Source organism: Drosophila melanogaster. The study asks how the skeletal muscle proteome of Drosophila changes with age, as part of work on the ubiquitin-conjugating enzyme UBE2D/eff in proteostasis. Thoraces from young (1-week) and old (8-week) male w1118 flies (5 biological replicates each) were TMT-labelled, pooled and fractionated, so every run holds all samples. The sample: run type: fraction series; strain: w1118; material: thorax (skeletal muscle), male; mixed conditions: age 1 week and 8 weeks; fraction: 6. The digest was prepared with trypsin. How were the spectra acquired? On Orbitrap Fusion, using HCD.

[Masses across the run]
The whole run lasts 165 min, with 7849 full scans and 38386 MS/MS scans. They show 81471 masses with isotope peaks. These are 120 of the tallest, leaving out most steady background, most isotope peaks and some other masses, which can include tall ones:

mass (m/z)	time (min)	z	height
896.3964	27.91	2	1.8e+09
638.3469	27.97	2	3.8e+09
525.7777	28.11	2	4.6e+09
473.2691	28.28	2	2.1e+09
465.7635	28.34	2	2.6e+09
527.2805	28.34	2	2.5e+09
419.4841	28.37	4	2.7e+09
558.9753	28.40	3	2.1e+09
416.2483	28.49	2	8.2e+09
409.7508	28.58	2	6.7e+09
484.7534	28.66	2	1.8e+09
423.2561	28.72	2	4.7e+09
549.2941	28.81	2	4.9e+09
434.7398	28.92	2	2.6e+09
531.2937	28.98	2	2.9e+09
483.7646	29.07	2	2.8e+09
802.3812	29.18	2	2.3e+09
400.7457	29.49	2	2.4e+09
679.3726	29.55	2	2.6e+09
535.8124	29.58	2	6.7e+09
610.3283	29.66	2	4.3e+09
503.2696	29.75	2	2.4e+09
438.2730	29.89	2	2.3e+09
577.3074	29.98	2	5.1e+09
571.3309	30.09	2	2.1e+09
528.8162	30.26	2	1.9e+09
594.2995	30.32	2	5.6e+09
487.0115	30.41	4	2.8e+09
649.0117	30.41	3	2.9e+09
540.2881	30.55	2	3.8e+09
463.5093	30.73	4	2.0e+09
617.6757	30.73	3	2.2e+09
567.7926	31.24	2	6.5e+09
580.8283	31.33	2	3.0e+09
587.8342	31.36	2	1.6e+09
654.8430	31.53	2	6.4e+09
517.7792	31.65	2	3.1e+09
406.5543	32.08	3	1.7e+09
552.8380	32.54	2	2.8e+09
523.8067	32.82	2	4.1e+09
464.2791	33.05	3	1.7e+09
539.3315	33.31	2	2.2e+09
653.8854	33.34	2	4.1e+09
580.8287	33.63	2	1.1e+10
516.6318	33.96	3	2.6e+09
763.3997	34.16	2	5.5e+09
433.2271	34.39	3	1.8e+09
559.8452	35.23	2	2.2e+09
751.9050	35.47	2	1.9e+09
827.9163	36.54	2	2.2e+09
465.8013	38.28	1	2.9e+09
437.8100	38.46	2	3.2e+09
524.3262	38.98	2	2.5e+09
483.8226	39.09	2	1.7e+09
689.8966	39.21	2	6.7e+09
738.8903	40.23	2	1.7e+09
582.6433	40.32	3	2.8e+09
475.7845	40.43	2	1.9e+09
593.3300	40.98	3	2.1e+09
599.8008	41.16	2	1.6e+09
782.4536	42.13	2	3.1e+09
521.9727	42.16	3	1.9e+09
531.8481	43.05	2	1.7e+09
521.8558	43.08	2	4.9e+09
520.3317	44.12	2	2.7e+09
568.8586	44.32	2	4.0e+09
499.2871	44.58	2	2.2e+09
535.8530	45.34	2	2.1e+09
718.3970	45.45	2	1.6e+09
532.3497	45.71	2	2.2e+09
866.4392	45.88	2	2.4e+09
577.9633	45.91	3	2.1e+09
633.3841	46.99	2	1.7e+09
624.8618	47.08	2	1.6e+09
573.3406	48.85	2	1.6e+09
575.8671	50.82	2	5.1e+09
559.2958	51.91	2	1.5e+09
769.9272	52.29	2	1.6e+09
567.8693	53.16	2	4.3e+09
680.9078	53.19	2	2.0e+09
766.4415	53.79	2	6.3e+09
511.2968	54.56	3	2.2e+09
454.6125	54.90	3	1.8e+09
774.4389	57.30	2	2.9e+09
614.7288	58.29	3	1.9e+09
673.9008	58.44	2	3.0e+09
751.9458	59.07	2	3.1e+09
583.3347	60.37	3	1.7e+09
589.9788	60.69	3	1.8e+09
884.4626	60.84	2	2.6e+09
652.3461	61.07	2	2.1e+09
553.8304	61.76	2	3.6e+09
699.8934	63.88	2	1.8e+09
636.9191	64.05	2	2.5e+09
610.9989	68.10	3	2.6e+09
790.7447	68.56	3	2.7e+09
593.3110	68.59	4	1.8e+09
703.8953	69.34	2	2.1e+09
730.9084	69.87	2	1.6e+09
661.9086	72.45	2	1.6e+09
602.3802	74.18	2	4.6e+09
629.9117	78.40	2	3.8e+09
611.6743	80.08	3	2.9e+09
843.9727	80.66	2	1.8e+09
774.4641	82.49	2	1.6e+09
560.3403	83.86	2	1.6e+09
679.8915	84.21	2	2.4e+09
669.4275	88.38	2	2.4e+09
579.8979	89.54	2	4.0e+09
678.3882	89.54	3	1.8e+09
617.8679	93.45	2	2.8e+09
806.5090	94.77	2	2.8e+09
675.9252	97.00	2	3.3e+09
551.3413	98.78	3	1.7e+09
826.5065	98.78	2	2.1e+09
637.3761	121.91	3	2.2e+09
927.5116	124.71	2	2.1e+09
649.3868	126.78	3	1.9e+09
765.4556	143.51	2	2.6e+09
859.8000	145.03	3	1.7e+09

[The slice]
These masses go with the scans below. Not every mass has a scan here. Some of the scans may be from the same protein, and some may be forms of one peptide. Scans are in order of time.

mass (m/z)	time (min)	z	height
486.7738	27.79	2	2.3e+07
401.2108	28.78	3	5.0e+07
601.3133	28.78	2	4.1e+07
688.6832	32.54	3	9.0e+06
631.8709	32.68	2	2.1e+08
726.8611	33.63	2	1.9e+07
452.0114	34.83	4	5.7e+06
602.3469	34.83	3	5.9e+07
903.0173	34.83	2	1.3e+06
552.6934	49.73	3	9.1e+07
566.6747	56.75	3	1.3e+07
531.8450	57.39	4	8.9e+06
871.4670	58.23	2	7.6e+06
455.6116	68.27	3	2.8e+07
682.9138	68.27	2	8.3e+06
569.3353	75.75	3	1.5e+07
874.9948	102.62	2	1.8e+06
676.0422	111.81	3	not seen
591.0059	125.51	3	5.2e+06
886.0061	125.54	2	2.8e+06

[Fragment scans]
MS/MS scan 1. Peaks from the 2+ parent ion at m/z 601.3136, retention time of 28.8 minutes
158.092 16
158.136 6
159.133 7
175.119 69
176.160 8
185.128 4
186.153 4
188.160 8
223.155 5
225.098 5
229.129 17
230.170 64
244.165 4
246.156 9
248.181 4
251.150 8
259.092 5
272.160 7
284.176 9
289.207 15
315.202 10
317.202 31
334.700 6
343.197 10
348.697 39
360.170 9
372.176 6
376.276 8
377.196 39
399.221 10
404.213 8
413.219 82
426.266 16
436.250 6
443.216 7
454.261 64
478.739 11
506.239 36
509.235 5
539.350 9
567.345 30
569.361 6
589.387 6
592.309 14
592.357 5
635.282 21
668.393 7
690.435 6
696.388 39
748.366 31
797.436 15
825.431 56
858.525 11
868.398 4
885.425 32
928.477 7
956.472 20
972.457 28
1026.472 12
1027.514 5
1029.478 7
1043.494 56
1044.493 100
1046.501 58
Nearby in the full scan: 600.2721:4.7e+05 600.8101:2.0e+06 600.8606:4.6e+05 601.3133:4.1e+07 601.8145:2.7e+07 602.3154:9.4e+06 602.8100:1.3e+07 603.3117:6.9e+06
Sequences that fit:
1. [TMT6plex]-SHLEEMAR (0.99)
From: Tiggrin (Tig, Q9VMD9)
Peak assignments: 413.219 -> b5++ | 175.119 -> y1 | 230.170 -> cleaved tag | 454.261 -> b2 | 825.431 -> b5 | 348.697 -> b4++ | 377.196 -> y3 | 696.388 -> b4 | 506.239 -> y4 | 885.425 -> y7 | 317.202 -> b1 | 748.366 -> y6 | 567.345 -> b3 | 635.282 -> y5 | 956.472 -> b6 | 229.129 -> y2-NH3 | 426.266 -> a2 | 158.092 -> y1-NH3 | 289.207 -> a1 | 797.436 -> a5 | 592.309 -> precursor-H2O++ | 478.739 -> b6++ | 539.350 -> a3 | 246.156 -> y2 | 360.170 -> y3-NH3 | 251.150 -> internal-HL | 404.213 -> b5-H2O++ | 928.477 -> a6 | 668.393 -> a4 | 443.216 -> y7++ | 372.176 -> internal-LEE | 436.250 -> b2-H2O | 223.155 -> internal-HL-CO | 509.235 -> internal-HLEE | 259.092 -> internal-EE | 1027.514 -> b7 | 868.398 -> y7-NH3

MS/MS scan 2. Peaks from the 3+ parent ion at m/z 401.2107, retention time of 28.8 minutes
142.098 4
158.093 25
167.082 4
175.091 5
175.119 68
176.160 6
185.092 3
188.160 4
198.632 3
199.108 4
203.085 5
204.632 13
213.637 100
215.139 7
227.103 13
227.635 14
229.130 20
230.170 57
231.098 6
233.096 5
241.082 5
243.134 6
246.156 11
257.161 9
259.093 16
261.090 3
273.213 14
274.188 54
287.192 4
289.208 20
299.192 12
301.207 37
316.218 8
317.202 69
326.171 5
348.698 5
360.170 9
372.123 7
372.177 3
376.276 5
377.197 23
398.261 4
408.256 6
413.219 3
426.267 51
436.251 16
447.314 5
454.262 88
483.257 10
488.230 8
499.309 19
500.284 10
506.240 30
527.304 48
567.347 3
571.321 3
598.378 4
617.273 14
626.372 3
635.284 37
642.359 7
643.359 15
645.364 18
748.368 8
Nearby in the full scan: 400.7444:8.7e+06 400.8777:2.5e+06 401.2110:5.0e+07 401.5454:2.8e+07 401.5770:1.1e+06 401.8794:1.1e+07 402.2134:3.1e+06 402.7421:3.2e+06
The same neutral mass as scan 1, at another charge and at about the same time. Recurring here: scan 1's b4++, b5++, y1, y2, y3, y4, y5 and y6.
Sequences that fit:
1. [TMT6plex]-SHLEEMAR (0.99)
From: Tiggrin (Tig, Q9VMD9)
Peak assignments: 454.262 -> b2 | 317.202 -> b1 | 175.119 -> y1 | 230.170 -> cleaved tag | 426.267 -> a2 | 635.284 -> y5 | 506.240 -> y4 | 158.093 -> y1-NH3 | 377.197 -> y3 | 289.208 -> a1 | 229.130 -> y2-NH3 | 259.093 -> internal-EE | 436.251 -> b2-H2O | 617.273 -> y5-H2O | 227.635 -> b2++ | 246.156 -> y2 | 360.170 -> y3-NH3 | 488.230 -> y4-H2O | 748.368 -> y6 | 215.139 -> internal-LE-CO | 243.134 -> internal-LE | 231.098 -> internal-EE-CO | 241.082 -> internal-EE-H2O | 233.096 -> internal-EM-CO | 348.698 -> b4++ | 175.091 -> internal-MA-CO | 203.085 -> internal-MA | 372.177 -> internal-LEE | 413.219 -> b5++ | 567.347 -> b3 | 261.090 -> internal-EM

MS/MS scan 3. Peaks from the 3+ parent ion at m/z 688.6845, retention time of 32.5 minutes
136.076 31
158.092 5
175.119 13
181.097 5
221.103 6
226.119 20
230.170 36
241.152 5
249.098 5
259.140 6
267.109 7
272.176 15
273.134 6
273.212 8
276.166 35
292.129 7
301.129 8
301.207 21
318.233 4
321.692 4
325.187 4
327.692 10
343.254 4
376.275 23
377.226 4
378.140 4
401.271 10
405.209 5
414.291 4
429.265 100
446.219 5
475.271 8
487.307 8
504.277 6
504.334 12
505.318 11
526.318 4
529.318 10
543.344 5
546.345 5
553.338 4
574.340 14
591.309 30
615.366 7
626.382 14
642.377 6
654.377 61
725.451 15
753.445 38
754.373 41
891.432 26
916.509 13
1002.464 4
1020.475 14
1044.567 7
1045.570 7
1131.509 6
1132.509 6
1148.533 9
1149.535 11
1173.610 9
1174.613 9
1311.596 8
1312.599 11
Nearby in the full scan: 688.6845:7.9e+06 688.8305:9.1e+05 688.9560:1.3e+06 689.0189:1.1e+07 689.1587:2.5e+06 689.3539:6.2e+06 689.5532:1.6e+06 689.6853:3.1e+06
Sequences that fit:
1. [TMT6plex]-AQPQVYQEHYSVETR (0.99)
From: Paxillin (Pax, Q9BPQ9)
Peak assignments: 429.265 -> b2 | 654.377 -> b4 | 754.373 -> y6 | 753.445 -> b5 | 230.170 -> cleaved tag | 276.166 -> y2 | 136.076 -> imm. Y | 591.309 -> y5 | 891.432 -> y7 | 301.207 -> b1 | 226.119 -> internal-QP | 725.451 -> a5 | 1020.475 -> y8 | 626.382 -> a4 | 175.119 -> y1 | 916.509 -> b6 | 1149.535 -> y9 iso1 | 1312.599 -> y10 iso1 | 401.271 -> a2 | 1148.533 -> y9 | 1174.613 -> b8 iso1 | 1173.610 -> b8 | 1311.596 -> y10 | 301.129 -> internal-HY | 273.212 -> a1 | 267.109 -> internal-EH | 292.129 -> internal-YQ | 1045.570 -> b7 iso1 | 1044.567 -> b7 | 273.134 -> internal-HY-CO | 1132.509 -> y9-NH3 iso1 | 504.277 -> y4 | 259.140 -> y2-NH3 | 1131.509 -> y9-NH3 | 446.219 -> y7++ | 249.098 -> internal-EH-H2O | 158.092 -> y1-NH3 | 405.209 -> y3 | 526.318 -> b3 | 325.187 -> internal-PQV | 1002.464 -> y8-H2O

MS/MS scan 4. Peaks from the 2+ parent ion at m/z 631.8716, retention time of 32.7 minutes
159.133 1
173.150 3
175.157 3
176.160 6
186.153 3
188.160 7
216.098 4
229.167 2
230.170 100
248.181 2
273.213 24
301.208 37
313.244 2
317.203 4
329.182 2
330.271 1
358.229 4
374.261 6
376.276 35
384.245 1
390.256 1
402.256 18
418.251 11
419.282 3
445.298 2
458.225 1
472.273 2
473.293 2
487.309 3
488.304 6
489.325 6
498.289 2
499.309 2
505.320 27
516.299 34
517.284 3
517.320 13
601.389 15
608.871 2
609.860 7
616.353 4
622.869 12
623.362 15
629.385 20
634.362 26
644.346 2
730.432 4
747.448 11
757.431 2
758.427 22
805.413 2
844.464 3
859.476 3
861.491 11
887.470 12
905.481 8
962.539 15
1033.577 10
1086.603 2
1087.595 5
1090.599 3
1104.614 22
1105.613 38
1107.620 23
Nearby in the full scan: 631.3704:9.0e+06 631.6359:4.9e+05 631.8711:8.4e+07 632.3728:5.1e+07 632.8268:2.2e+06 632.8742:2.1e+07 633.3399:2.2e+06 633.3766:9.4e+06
Sequences that fit:
1. [TMT6plex]-ATNIEEK[TMT6plex] (0.99)
From: Charged multivesicular body protein 5 (Vps60, Q9VVI9)
Peak assignments: 230.170 -> cleaved tag | 301.208 -> b1 | 376.276 -> y1 | 516.299 -> b3 | 505.320 -> y2 | 634.362 -> y3 | 273.213 -> a1 | 758.427 -> b5 | 629.385 -> b4 | 402.256 -> b2 | 601.389 -> a4 | 962.539 -> y6 | 623.362 -> precursor-NH3++ | 887.470 -> b6 | 622.869 -> precursor-H2O++ | 747.448 -> y4 | 861.491 -> y5 | 374.261 -> a2 | 488.304 -> a3 | 730.432 -> a5 | 616.353 -> y3-H2O | 216.098 -> internal-TN | 859.476 -> a6 | 487.309 -> y2-H2O | 844.464 -> y5-NH3 | 498.289 -> b3-H2O | 329.182 -> internal-TNI | 384.245 -> b2-H2O | 458.225 -> internal-TNIE

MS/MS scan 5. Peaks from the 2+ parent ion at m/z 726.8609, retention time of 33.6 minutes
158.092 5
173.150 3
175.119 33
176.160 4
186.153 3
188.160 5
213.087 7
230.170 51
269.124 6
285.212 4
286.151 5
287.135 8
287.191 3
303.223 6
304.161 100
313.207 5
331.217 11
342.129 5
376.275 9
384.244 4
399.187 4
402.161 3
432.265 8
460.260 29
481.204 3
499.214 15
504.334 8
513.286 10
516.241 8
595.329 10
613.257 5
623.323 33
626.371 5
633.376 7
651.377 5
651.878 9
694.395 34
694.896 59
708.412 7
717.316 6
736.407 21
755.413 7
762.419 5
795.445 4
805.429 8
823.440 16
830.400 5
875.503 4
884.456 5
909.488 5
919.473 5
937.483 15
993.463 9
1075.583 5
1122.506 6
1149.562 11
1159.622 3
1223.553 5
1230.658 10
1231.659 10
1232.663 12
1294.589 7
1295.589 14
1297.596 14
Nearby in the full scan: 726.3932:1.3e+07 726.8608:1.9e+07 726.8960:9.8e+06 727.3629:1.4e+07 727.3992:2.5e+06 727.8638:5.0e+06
Sequences that fit:
1. [TMT6plex]-TEYLSNPDER (0.99)
From: Dynein heavy chain, cytoplasmic (Dhc64C, P37276)
Peak assignments: 304.161 -> y2 | 230.170 -> cleaved tag | 175.119 -> y1 | 623.323 -> b3 | 460.260 -> b2 | 736.407 -> b4 | 823.440 -> b5 | 937.483 -> b6 | 499.214 -> y4-NH3 | 1149.562 -> b8 | 331.217 -> b1 | 595.329 -> a3 | 993.463 -> y8 | 287.135 -> y2-NH3 | 516.241 -> y4 | 805.429 -> b5-H2O | 432.265 -> a2 | 708.412 -> a4 | 213.087 -> internal-PD | 303.223 -> a1 | 717.316 -> y6 | 1122.506 -> y9 | 342.129 -> internal-PDE | 286.151 -> y2-H2O | 909.488 -> a6 | 919.473 -> b6-H2O | 830.400 -> y7 | 613.257 -> y5-NH3 | 158.092 -> y1-NH3 | 795.445 -> a5 | 402.161 -> y3-NH3
Likely also present: [TMT6plex]-M[Oxidation]AELEEQK[TMT6plex], charge 2, m/z 726.39; its peaks: 376.275 -> y1 | 504.334 -> y2 | 633.376 -> y3 | 762.419 -> y4 | 875.503 -> y5 | 1075.583 -> y7

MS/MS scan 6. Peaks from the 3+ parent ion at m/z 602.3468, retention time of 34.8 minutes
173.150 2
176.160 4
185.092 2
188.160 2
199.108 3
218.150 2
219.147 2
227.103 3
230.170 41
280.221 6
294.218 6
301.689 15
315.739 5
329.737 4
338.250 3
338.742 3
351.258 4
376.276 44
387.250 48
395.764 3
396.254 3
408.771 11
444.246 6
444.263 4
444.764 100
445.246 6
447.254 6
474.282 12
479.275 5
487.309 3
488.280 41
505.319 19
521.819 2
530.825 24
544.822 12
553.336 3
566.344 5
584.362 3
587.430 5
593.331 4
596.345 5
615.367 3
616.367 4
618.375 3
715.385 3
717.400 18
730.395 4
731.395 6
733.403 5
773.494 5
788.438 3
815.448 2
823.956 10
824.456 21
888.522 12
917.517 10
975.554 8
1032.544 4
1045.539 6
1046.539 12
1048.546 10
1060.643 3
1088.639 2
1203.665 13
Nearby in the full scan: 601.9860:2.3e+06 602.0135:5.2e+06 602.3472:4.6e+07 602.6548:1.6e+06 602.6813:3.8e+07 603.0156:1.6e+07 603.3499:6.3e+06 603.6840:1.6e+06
Sequences that fit:
1. [TMT6plex]-K[TMT6plex]ADDSIDPEK[TMT6plex] (0.99)
From: LD36501p (CC4, Q9VX35)
Peak assignments: 444.764 -> b4++ | 387.250 -> b3++ | 376.276 -> y1 | 488.280 -> b5++ | 230.170 -> cleaved tag | 505.319 -> y2 | 717.400 -> y4 | 301.689 -> y3++ | 1203.665 -> b7 | 544.822 -> b6++ | 888.522 -> b4 | 917.517 -> y6 | 975.554 -> b5 | 294.218 -> b1++ | 596.345 -> precursor-H2O+++ | 773.494 -> b3 | 587.430 -> b1 | 479.275 -> b5-H2O++ | 1032.544 -> y7 | 593.331 -> b7-H2O++ | 329.737 -> b2++ | 584.362 -> y3-H2O | 487.309 -> y2-H2O | 1060.643 -> a6 | 227.103 -> internal-PE | 199.108 -> internal-PE-CO | 715.385 -> b9++ | 1088.639 -> b6

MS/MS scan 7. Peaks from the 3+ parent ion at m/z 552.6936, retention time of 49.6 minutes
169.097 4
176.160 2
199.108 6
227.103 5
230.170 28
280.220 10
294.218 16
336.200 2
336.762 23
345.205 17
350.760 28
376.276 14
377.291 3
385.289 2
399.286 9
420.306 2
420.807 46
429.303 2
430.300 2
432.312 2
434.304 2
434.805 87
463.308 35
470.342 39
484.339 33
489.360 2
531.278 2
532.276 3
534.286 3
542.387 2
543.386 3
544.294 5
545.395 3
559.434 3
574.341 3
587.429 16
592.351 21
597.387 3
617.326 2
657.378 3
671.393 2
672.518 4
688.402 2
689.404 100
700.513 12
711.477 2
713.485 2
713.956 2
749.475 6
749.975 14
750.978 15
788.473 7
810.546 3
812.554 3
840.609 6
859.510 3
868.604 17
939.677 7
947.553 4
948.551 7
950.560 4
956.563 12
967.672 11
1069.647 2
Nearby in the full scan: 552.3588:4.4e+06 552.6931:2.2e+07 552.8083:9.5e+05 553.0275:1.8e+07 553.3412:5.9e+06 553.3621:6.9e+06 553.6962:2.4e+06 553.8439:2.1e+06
Sequences that fit:
1. [TMT6plex]-K[TMT6plex]LPAVPESK[TMT6plex] (0.99)
From: Large ribosomal subunit protein uL30 (RpL7, P32100)
Peak assignments: 689.404 -> y4 | 434.805 -> b4++ | 463.308 -> y2 | 484.339 -> b5++ | 350.760 -> b2++ | 230.170 -> cleaved tag | 592.351 -> y3 | 868.604 -> b4 | 345.205 -> y4++ | 294.218 -> b1++ | 587.429 -> b1 | 376.276 -> y1 | 956.563 -> y7 | 700.513 -> b2 | 967.672 -> b5 | 399.286 -> b3++ | 788.473 -> y5 | 939.677 -> a5 | 199.108 -> internal-PE-CO | 840.609 -> a4 | 227.103 -> internal-PE | 169.097 -> internal-PA | 672.518 -> a2 | 574.341 -> y3-H2O | 859.510 -> y6 | 597.387 -> b7++ | 559.434 -> a1 | 671.393 -> y4-H2O | 336.200 -> y4-H2O++ | 1069.647 -> y8

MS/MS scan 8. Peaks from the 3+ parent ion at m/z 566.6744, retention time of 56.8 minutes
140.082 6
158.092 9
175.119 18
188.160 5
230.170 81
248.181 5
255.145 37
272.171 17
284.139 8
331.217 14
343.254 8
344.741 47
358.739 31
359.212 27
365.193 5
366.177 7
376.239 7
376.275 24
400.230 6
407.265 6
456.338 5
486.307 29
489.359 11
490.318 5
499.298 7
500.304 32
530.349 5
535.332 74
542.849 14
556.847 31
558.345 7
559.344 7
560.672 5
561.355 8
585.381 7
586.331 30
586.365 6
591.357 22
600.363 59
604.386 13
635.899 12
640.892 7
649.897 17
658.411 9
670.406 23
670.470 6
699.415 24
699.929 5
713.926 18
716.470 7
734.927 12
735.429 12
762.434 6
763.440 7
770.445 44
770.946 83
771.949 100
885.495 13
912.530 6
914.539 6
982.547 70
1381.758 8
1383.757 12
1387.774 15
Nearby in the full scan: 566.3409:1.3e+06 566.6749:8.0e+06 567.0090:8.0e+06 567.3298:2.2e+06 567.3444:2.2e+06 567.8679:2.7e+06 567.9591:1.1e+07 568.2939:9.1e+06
Sequences that fit:
1. [TMT6plex]-EK[TMT6plex]PWLSVQPR (0.99)
From: Dynein heavy chain, cytoplasmic (Dhc64C, P37276)
Peak assignments: 230.170 -> cleaved tag | 982.547 -> y8 | 600.363 -> b6++ | 255.145 -> y2-NH3 | 500.304 -> b4++ | 556.847 -> b5++ | 358.739 -> b2++ | 586.331 -> y5 | 359.212 -> b1 | 699.415 -> y6 | 670.406 -> y9++ | 591.357 -> b6-H2O++ | 713.926 -> b8++ | 175.119 -> y1 | 272.171 -> y2 | 649.897 -> b7++ | 331.217 -> a1 | 885.495 -> y7 | 158.092 -> y1-NH3 | 284.139 -> internal-PW | 499.298 -> y4 | 640.892 -> b7-H2O++ | 716.470 -> b2 | 407.265 -> b3++ | 400.230 -> y3 | 560.672 -> precursor-H2O+++

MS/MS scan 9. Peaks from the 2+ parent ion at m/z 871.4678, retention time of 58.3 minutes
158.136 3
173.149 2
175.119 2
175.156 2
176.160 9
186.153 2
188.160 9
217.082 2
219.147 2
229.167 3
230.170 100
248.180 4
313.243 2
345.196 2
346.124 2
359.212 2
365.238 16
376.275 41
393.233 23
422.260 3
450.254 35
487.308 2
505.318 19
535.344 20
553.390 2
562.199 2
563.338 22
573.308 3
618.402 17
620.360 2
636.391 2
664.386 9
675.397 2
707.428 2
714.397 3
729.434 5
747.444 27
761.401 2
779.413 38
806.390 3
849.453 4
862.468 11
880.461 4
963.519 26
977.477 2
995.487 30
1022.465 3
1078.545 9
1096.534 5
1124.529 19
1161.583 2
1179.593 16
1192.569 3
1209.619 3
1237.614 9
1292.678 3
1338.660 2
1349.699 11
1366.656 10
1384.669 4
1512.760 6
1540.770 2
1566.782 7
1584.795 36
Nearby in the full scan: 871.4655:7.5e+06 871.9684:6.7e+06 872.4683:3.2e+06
Sequences that fit:
1. [TMT6plex]-YGITDTDELEK[TMT6plex] (0.99)
From: IP02289p (Obp56f, Q7KE32)
Peak assignments: 230.170 -> cleaved tag | 376.275 -> y1 | 779.413 -> b5 | 450.254 -> b2 | 995.487 -> b7 | 747.444 -> y4 | 963.519 -> y6 | 393.233 -> b1 | 563.338 -> b3 | 535.344 -> a3 | 505.318 -> y2 | 1124.529 -> b8 | 618.402 -> y3 | 1179.593 -> y8 | 365.238 -> a1 | 1349.699 -> y10 | 862.468 -> y5 | 1366.656 -> b10 | 664.386 -> b4 | 1078.545 -> y7 | 1237.614 -> b9 | 1096.534 -> a8 | 729.434 -> y4-H2O | 880.461 -> b6 | 1292.678 -> y9 | 422.260 -> a2 | 1209.619 -> a9 | 977.477 -> b7-H2O | 487.308 -> y2-H2O | 636.391 -> a4 | 1338.660 -> a10 | 217.082 -> internal-TD | 761.401 -> b5-H2O | 1161.583 -> y8-H2O | 346.124 -> internal-TDE

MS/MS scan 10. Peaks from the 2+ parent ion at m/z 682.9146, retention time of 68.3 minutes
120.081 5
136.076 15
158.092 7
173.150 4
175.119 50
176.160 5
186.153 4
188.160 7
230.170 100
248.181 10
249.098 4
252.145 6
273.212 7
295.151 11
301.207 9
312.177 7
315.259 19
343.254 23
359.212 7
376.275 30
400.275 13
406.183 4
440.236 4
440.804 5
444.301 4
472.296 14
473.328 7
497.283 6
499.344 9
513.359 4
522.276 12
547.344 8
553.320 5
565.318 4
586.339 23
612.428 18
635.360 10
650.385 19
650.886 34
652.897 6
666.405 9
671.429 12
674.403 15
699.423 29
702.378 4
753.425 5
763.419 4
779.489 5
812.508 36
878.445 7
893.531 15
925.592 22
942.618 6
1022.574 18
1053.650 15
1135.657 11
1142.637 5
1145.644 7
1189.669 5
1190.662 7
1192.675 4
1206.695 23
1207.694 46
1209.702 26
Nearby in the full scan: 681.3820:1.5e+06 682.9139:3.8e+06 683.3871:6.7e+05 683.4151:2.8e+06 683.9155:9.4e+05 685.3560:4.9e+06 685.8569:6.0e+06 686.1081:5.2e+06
Sequences that fit:
1. [TMT6plex]-LENILLQHR (0.99)
From: Tiggrin (Tig, Q9VMD9)
Peak assignments: 230.170 -> cleaved tag | 175.119 -> y1 | 812.508 -> b5 | 699.423 -> b4 | 586.339 -> b3 | 343.254 -> b1 | 925.592 -> b6 | 315.259 -> a1 | 1022.574 -> y8 | 674.403 -> precursor-NH3++ | 1053.650 -> b7 | 893.531 -> y7 | 472.296 -> b2 | 671.429 -> a4 | 295.151 -> y2-NH3 | 666.405 -> y5 | 312.177 -> y2 | 158.092 -> y1-NH3 | 779.489 -> y6 | 553.320 -> y4 | 440.236 -> y3 | 444.301 -> a2

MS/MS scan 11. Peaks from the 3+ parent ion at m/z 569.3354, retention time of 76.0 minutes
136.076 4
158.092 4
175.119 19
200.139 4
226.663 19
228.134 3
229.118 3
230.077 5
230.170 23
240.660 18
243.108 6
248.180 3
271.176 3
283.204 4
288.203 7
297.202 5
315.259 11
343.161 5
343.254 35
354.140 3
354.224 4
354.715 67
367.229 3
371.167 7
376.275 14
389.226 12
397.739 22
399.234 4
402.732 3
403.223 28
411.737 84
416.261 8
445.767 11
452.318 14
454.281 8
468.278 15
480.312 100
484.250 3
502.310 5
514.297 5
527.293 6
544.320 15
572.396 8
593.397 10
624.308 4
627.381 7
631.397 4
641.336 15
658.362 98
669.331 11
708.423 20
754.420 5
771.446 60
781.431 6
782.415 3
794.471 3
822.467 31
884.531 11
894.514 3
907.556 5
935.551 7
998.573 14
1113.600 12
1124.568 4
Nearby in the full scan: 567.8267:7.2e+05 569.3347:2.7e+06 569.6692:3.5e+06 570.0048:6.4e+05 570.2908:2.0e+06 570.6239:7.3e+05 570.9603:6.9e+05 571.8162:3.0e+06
Sequences that fit:
1. [TMT6plex]-LHIDNLINQQLR (0.99)
From: Tiggrin (Tig, Q9VMD9)
Peak assignments: 480.312 -> b2 | 658.362 -> y5 | 411.737 -> b5++ | 354.715 -> b4++ | 771.446 -> y6 | 343.254 -> b1 | 822.467 -> b5 | 403.223 -> b5-NH3++ | 230.170 -> cleaved tag | 708.423 -> b4 | 175.119 -> y1 | 240.660 -> b2++ | 544.320 -> y4 | 468.278 -> b6++ | 641.336 -> y5-NH3 | 452.318 -> a2 | 998.573 -> y8 | 1113.600 -> y9 | 884.531 -> y7 | 315.259 -> a1 | 593.397 -> b3 | 416.261 -> y3 | 371.167 -> internal-NQQ | 935.551 -> b6 | 288.203 -> y2 | 243.108 -> internal-NQ | 527.293 -> y4-NH3 | 297.202 -> b3++ | 907.556 -> a6 | 343.161 -> internal-IDN | 230.077 -> internal-DN | 754.420 -> y6-NH3 | 158.092 -> y1-NH3 | 399.234 -> y3-NH3 | 200.139 -> internal-NL-CO | 794.471 -> a5 | 402.732 -> b5-H2O++ | 271.176 -> y2-NH3 | 484.250 -> internal-INQQ | 228.134 -> internal-NL | 229.118 -> internal-ID

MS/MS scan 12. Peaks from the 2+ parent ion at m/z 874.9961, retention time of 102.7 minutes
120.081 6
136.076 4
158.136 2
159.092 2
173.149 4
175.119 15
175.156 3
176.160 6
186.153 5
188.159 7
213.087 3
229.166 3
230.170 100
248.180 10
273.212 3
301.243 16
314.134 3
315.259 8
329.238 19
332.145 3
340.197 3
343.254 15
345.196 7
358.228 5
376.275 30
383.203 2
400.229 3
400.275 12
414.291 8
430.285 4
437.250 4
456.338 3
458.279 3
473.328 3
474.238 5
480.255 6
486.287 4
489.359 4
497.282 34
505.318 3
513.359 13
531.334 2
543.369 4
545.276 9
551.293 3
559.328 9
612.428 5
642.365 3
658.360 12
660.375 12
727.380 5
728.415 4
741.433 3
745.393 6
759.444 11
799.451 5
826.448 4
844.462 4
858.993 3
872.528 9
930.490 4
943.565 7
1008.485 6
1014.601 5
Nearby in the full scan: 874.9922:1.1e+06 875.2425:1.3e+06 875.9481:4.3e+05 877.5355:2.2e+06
Sequences that fit:
1. [TMT6plex]-QQLEAMMAQLK[TMT6plex] (0.90)
From: Dynein heavy chain, cytoplasmic (Dhc64C, P37276)
Peak assignments: 230.170 -> cleaved tag | 376.275 -> y1 | 358.228 -> b1 | 799.451 -> b5 | 486.287 -> b2 | 930.490 -> b6 | 728.415 -> b4 | 489.359 -> y2

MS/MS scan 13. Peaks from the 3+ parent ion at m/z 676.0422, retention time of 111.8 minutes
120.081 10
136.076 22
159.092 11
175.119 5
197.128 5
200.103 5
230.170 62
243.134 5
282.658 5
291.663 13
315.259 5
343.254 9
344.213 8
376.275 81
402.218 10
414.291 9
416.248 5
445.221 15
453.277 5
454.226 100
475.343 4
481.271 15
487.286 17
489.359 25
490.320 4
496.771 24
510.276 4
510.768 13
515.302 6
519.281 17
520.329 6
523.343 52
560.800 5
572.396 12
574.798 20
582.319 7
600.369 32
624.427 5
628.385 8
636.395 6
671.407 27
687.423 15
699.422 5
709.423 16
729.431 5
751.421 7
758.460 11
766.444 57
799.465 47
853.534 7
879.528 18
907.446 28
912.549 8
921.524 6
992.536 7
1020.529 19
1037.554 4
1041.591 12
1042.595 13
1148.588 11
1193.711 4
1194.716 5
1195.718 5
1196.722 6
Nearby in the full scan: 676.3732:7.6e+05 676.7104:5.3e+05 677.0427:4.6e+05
Sequences that fit:
1. [TMT6plex]-WAIAQIEYADM[Oxidation]LK[TMT6plex] (0.99)
From: Dynein heavy chain, cytoplasmic (Dhc64C, P37276)
Peak assignments: 376.275 -> y1 | 230.170 -> cleaved tag | 799.465 -> b5 | 600.369 -> b3 | 671.407 -> b4 | 489.359 -> y2 | 136.076 -> imm. Y | 487.286 -> b2 | 687.423 -> y4-CH4SO | 1042.595 -> b7 iso1 | 1041.591 -> b7 | 572.396 -> y3-CH4SO | 758.460 -> y5-CH4SO | 159.092 -> imm. W | 912.549 -> b6 | 751.421 -> y4 | 921.524 -> y6-CH4SO | 636.395 -> y3 | 416.248 -> b1

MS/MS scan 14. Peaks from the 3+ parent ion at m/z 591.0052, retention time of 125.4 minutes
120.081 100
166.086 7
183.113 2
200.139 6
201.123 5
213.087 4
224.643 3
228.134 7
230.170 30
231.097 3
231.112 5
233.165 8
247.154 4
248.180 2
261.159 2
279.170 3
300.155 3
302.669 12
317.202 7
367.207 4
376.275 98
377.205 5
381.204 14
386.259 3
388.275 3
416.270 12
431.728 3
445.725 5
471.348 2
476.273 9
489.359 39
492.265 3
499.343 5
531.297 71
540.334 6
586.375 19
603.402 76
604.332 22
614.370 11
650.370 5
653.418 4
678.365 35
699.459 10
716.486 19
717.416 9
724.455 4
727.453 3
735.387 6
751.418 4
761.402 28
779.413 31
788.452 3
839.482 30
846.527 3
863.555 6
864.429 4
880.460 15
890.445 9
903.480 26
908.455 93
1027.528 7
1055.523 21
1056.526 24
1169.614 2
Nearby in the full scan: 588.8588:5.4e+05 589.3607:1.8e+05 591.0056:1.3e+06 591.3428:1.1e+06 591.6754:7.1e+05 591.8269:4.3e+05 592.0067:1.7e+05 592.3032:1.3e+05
Sequences that fit:
1. [TMT6plex]-SVDFTEFLNIK[TMT6plex] (0.99)
From: Cysteine and histidine-rich domain-containing protein morgana (mora, Q9VCC0)
Peak assignments: 120.081 -> imm. F | 376.275 -> y1 | 908.455 -> b6 | 603.402 -> y3 | 531.297 -> b3 | 489.359 -> y2 | 678.365 -> b4 | 779.413 -> b5 | 230.170 -> cleaved tag | 761.402 -> b5-H2O | 1056.526 -> b7 iso1 | 1055.523 -> b7 | 716.486 -> y4 | 586.375 -> y3-NH3 | 880.460 -> a6 | 416.270 -> b2 | 699.459 -> y4-NH3 | 890.445 -> b6-H2O | 233.165 -> internal-FL-CO | 228.134 -> internal-LN | 317.202 -> b1 | 1027.528 -> a7 | 200.139 -> internal-LN-CO | 863.555 -> y5 | 650.370 -> a4 | 751.418 -> a5 | 213.087 -> internal-TE-H2O | 846.527 -> y5-NH3 | 231.097 -> internal-TE | 388.275 -> a2 | 261.159 -> internal-FL | 471.348 -> y2-H2O

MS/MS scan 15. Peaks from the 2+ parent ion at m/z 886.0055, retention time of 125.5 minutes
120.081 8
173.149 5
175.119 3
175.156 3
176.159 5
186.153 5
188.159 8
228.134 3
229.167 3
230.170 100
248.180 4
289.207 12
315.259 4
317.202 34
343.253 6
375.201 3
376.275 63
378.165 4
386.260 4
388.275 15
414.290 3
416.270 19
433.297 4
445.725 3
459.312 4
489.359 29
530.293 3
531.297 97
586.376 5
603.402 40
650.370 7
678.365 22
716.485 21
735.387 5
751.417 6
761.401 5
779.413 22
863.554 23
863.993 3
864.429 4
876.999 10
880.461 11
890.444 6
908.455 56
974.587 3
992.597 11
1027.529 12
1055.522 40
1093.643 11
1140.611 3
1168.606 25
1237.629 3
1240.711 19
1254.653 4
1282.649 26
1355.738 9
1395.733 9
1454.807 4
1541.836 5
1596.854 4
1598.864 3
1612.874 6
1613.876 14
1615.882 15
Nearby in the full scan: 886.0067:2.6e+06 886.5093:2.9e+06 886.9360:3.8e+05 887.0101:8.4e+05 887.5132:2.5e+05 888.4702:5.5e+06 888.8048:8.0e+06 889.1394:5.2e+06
Same neutral mass as scan 14, in a different charge state and at about the same time. Shared peaks include scan 14's b5, b6, b7, y1, y2, y3, y4 and y5.
Sequences that fit:
1. [TMT6plex]-SVDFTEFLNIK[TMT6plex] (0.99)
From: Cysteine and histidine-rich domain-containing protein morgana (mora, Q9VCC0)
Peak assignments: 230.170 -> cleaved tag | 531.297 -> b3 | 376.275 -> y1 | 908.455 -> b6 | 1055.522 -> b7 | 603.402 -> y3 | 317.202 -> b1 | 489.359 -> y2 | 1282.649 -> b9 | 1168.606 -> b8 | 863.554 -> y5 | 678.365 -> b4 | 779.413 -> b5 | 716.485 -> y4 | 416.270 -> b2 | 1240.711 -> y8 | 388.275 -> a2 | 1027.529 -> a7 | 289.207 -> a1 | 992.597 -> y6 | 1093.643 -> y7 | 880.461 -> a6 | 876.999 -> precursor-H2O++ | 1355.738 -> y9 | 1395.733 -> b10 | 120.081 -> imm. F | 650.370 -> a4 | 890.444 -> b6-H2O | 751.417 -> a5 | 586.376 -> y3-NH3 | 761.401 -> b5-H2O | 1454.807 -> y10 | 1254.653 -> a9 | 378.165 -> internal-FTE | 1140.611 -> a8 | 375.201 -> internal-FLN | 228.134 -> internal-LN | 974.587 -> y6-H2O

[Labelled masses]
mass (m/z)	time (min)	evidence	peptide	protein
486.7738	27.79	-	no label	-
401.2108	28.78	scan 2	[TMT6plex]-SHLEEMAR	Tig
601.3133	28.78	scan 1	[TMT6plex]-SHLEEMAR	Tig
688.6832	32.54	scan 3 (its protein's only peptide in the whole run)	[TMT6plex]-AQPQVYQEHYSVETR	Pax (rests on one peptide)
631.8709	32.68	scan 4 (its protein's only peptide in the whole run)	[TMT6plex]-ATNIEEK[TMT6plex]	Vps60 (rests on one peptide)
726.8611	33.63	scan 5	[TMT6plex]-TEYLSNPDER	Dhc64C
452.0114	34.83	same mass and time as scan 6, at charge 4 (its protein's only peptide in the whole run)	[TMT6plex]-K[TMT6plex]ADDSIDPEK[TMT6plex]	CC4 (rests on one peptide)
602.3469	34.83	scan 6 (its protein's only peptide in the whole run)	[TMT6plex]-K[TMT6plex]ADDSIDPEK[TMT6plex]	CC4 (rests on one peptide)
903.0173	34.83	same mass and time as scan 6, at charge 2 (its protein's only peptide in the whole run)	[TMT6plex]-K[TMT6plex]ADDSIDPEK[TMT6plex]	CC4 (rests on one peptide)
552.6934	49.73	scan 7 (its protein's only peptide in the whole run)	[TMT6plex]-K[TMT6plex]LPAVPESK[TMT6plex]	RpL7 (rests on one peptide)
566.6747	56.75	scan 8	[TMT6plex]-EK[TMT6plex]PWLSVQPR	Dhc64C
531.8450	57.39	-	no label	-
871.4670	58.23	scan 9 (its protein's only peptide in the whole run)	[TMT6plex]-YGITDTDELEK[TMT6plex]	Obp56f (rests on one peptide)
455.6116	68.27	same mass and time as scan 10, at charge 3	[TMT6plex]-LENILLQHR	Tig
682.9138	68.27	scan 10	[TMT6plex]-LENILLQHR	Tig
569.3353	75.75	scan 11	[TMT6plex]-LHIDNLINQQLR	Tig
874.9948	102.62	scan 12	[TMT6plex]-QQLEAMMAQLK[TMT6plex]	Dhc64C
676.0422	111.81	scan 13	[TMT6plex]-WAIAQIEYADM[Oxidation]LK[TMT6plex]	Dhc64C
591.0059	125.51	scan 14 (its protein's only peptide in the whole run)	[TMT6plex]-SVDFTEFLNIK[TMT6plex]	mora (rests on one peptide)
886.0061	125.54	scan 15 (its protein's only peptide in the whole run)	[TMT6plex]-SVDFTEFLNIK[TMT6plex]	mora (rests on one peptide)

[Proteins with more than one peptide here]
- Scans 1, 2, 10 and 11: 3 peptides of Tiggrin (Tig, Q9VMD9). These scans cover residues 572-580, 668-675 and 1601-1612 of its 2188 residues.
- Scans 5, 8, 12 and 13: 4 peptides of Dynein heavy chain, cytoplasmic (Dhc64C, P37276). These scans cover residues 1338-1347, 1351-1361, 3381-3393 and 3536-3545 of its 4639 residues.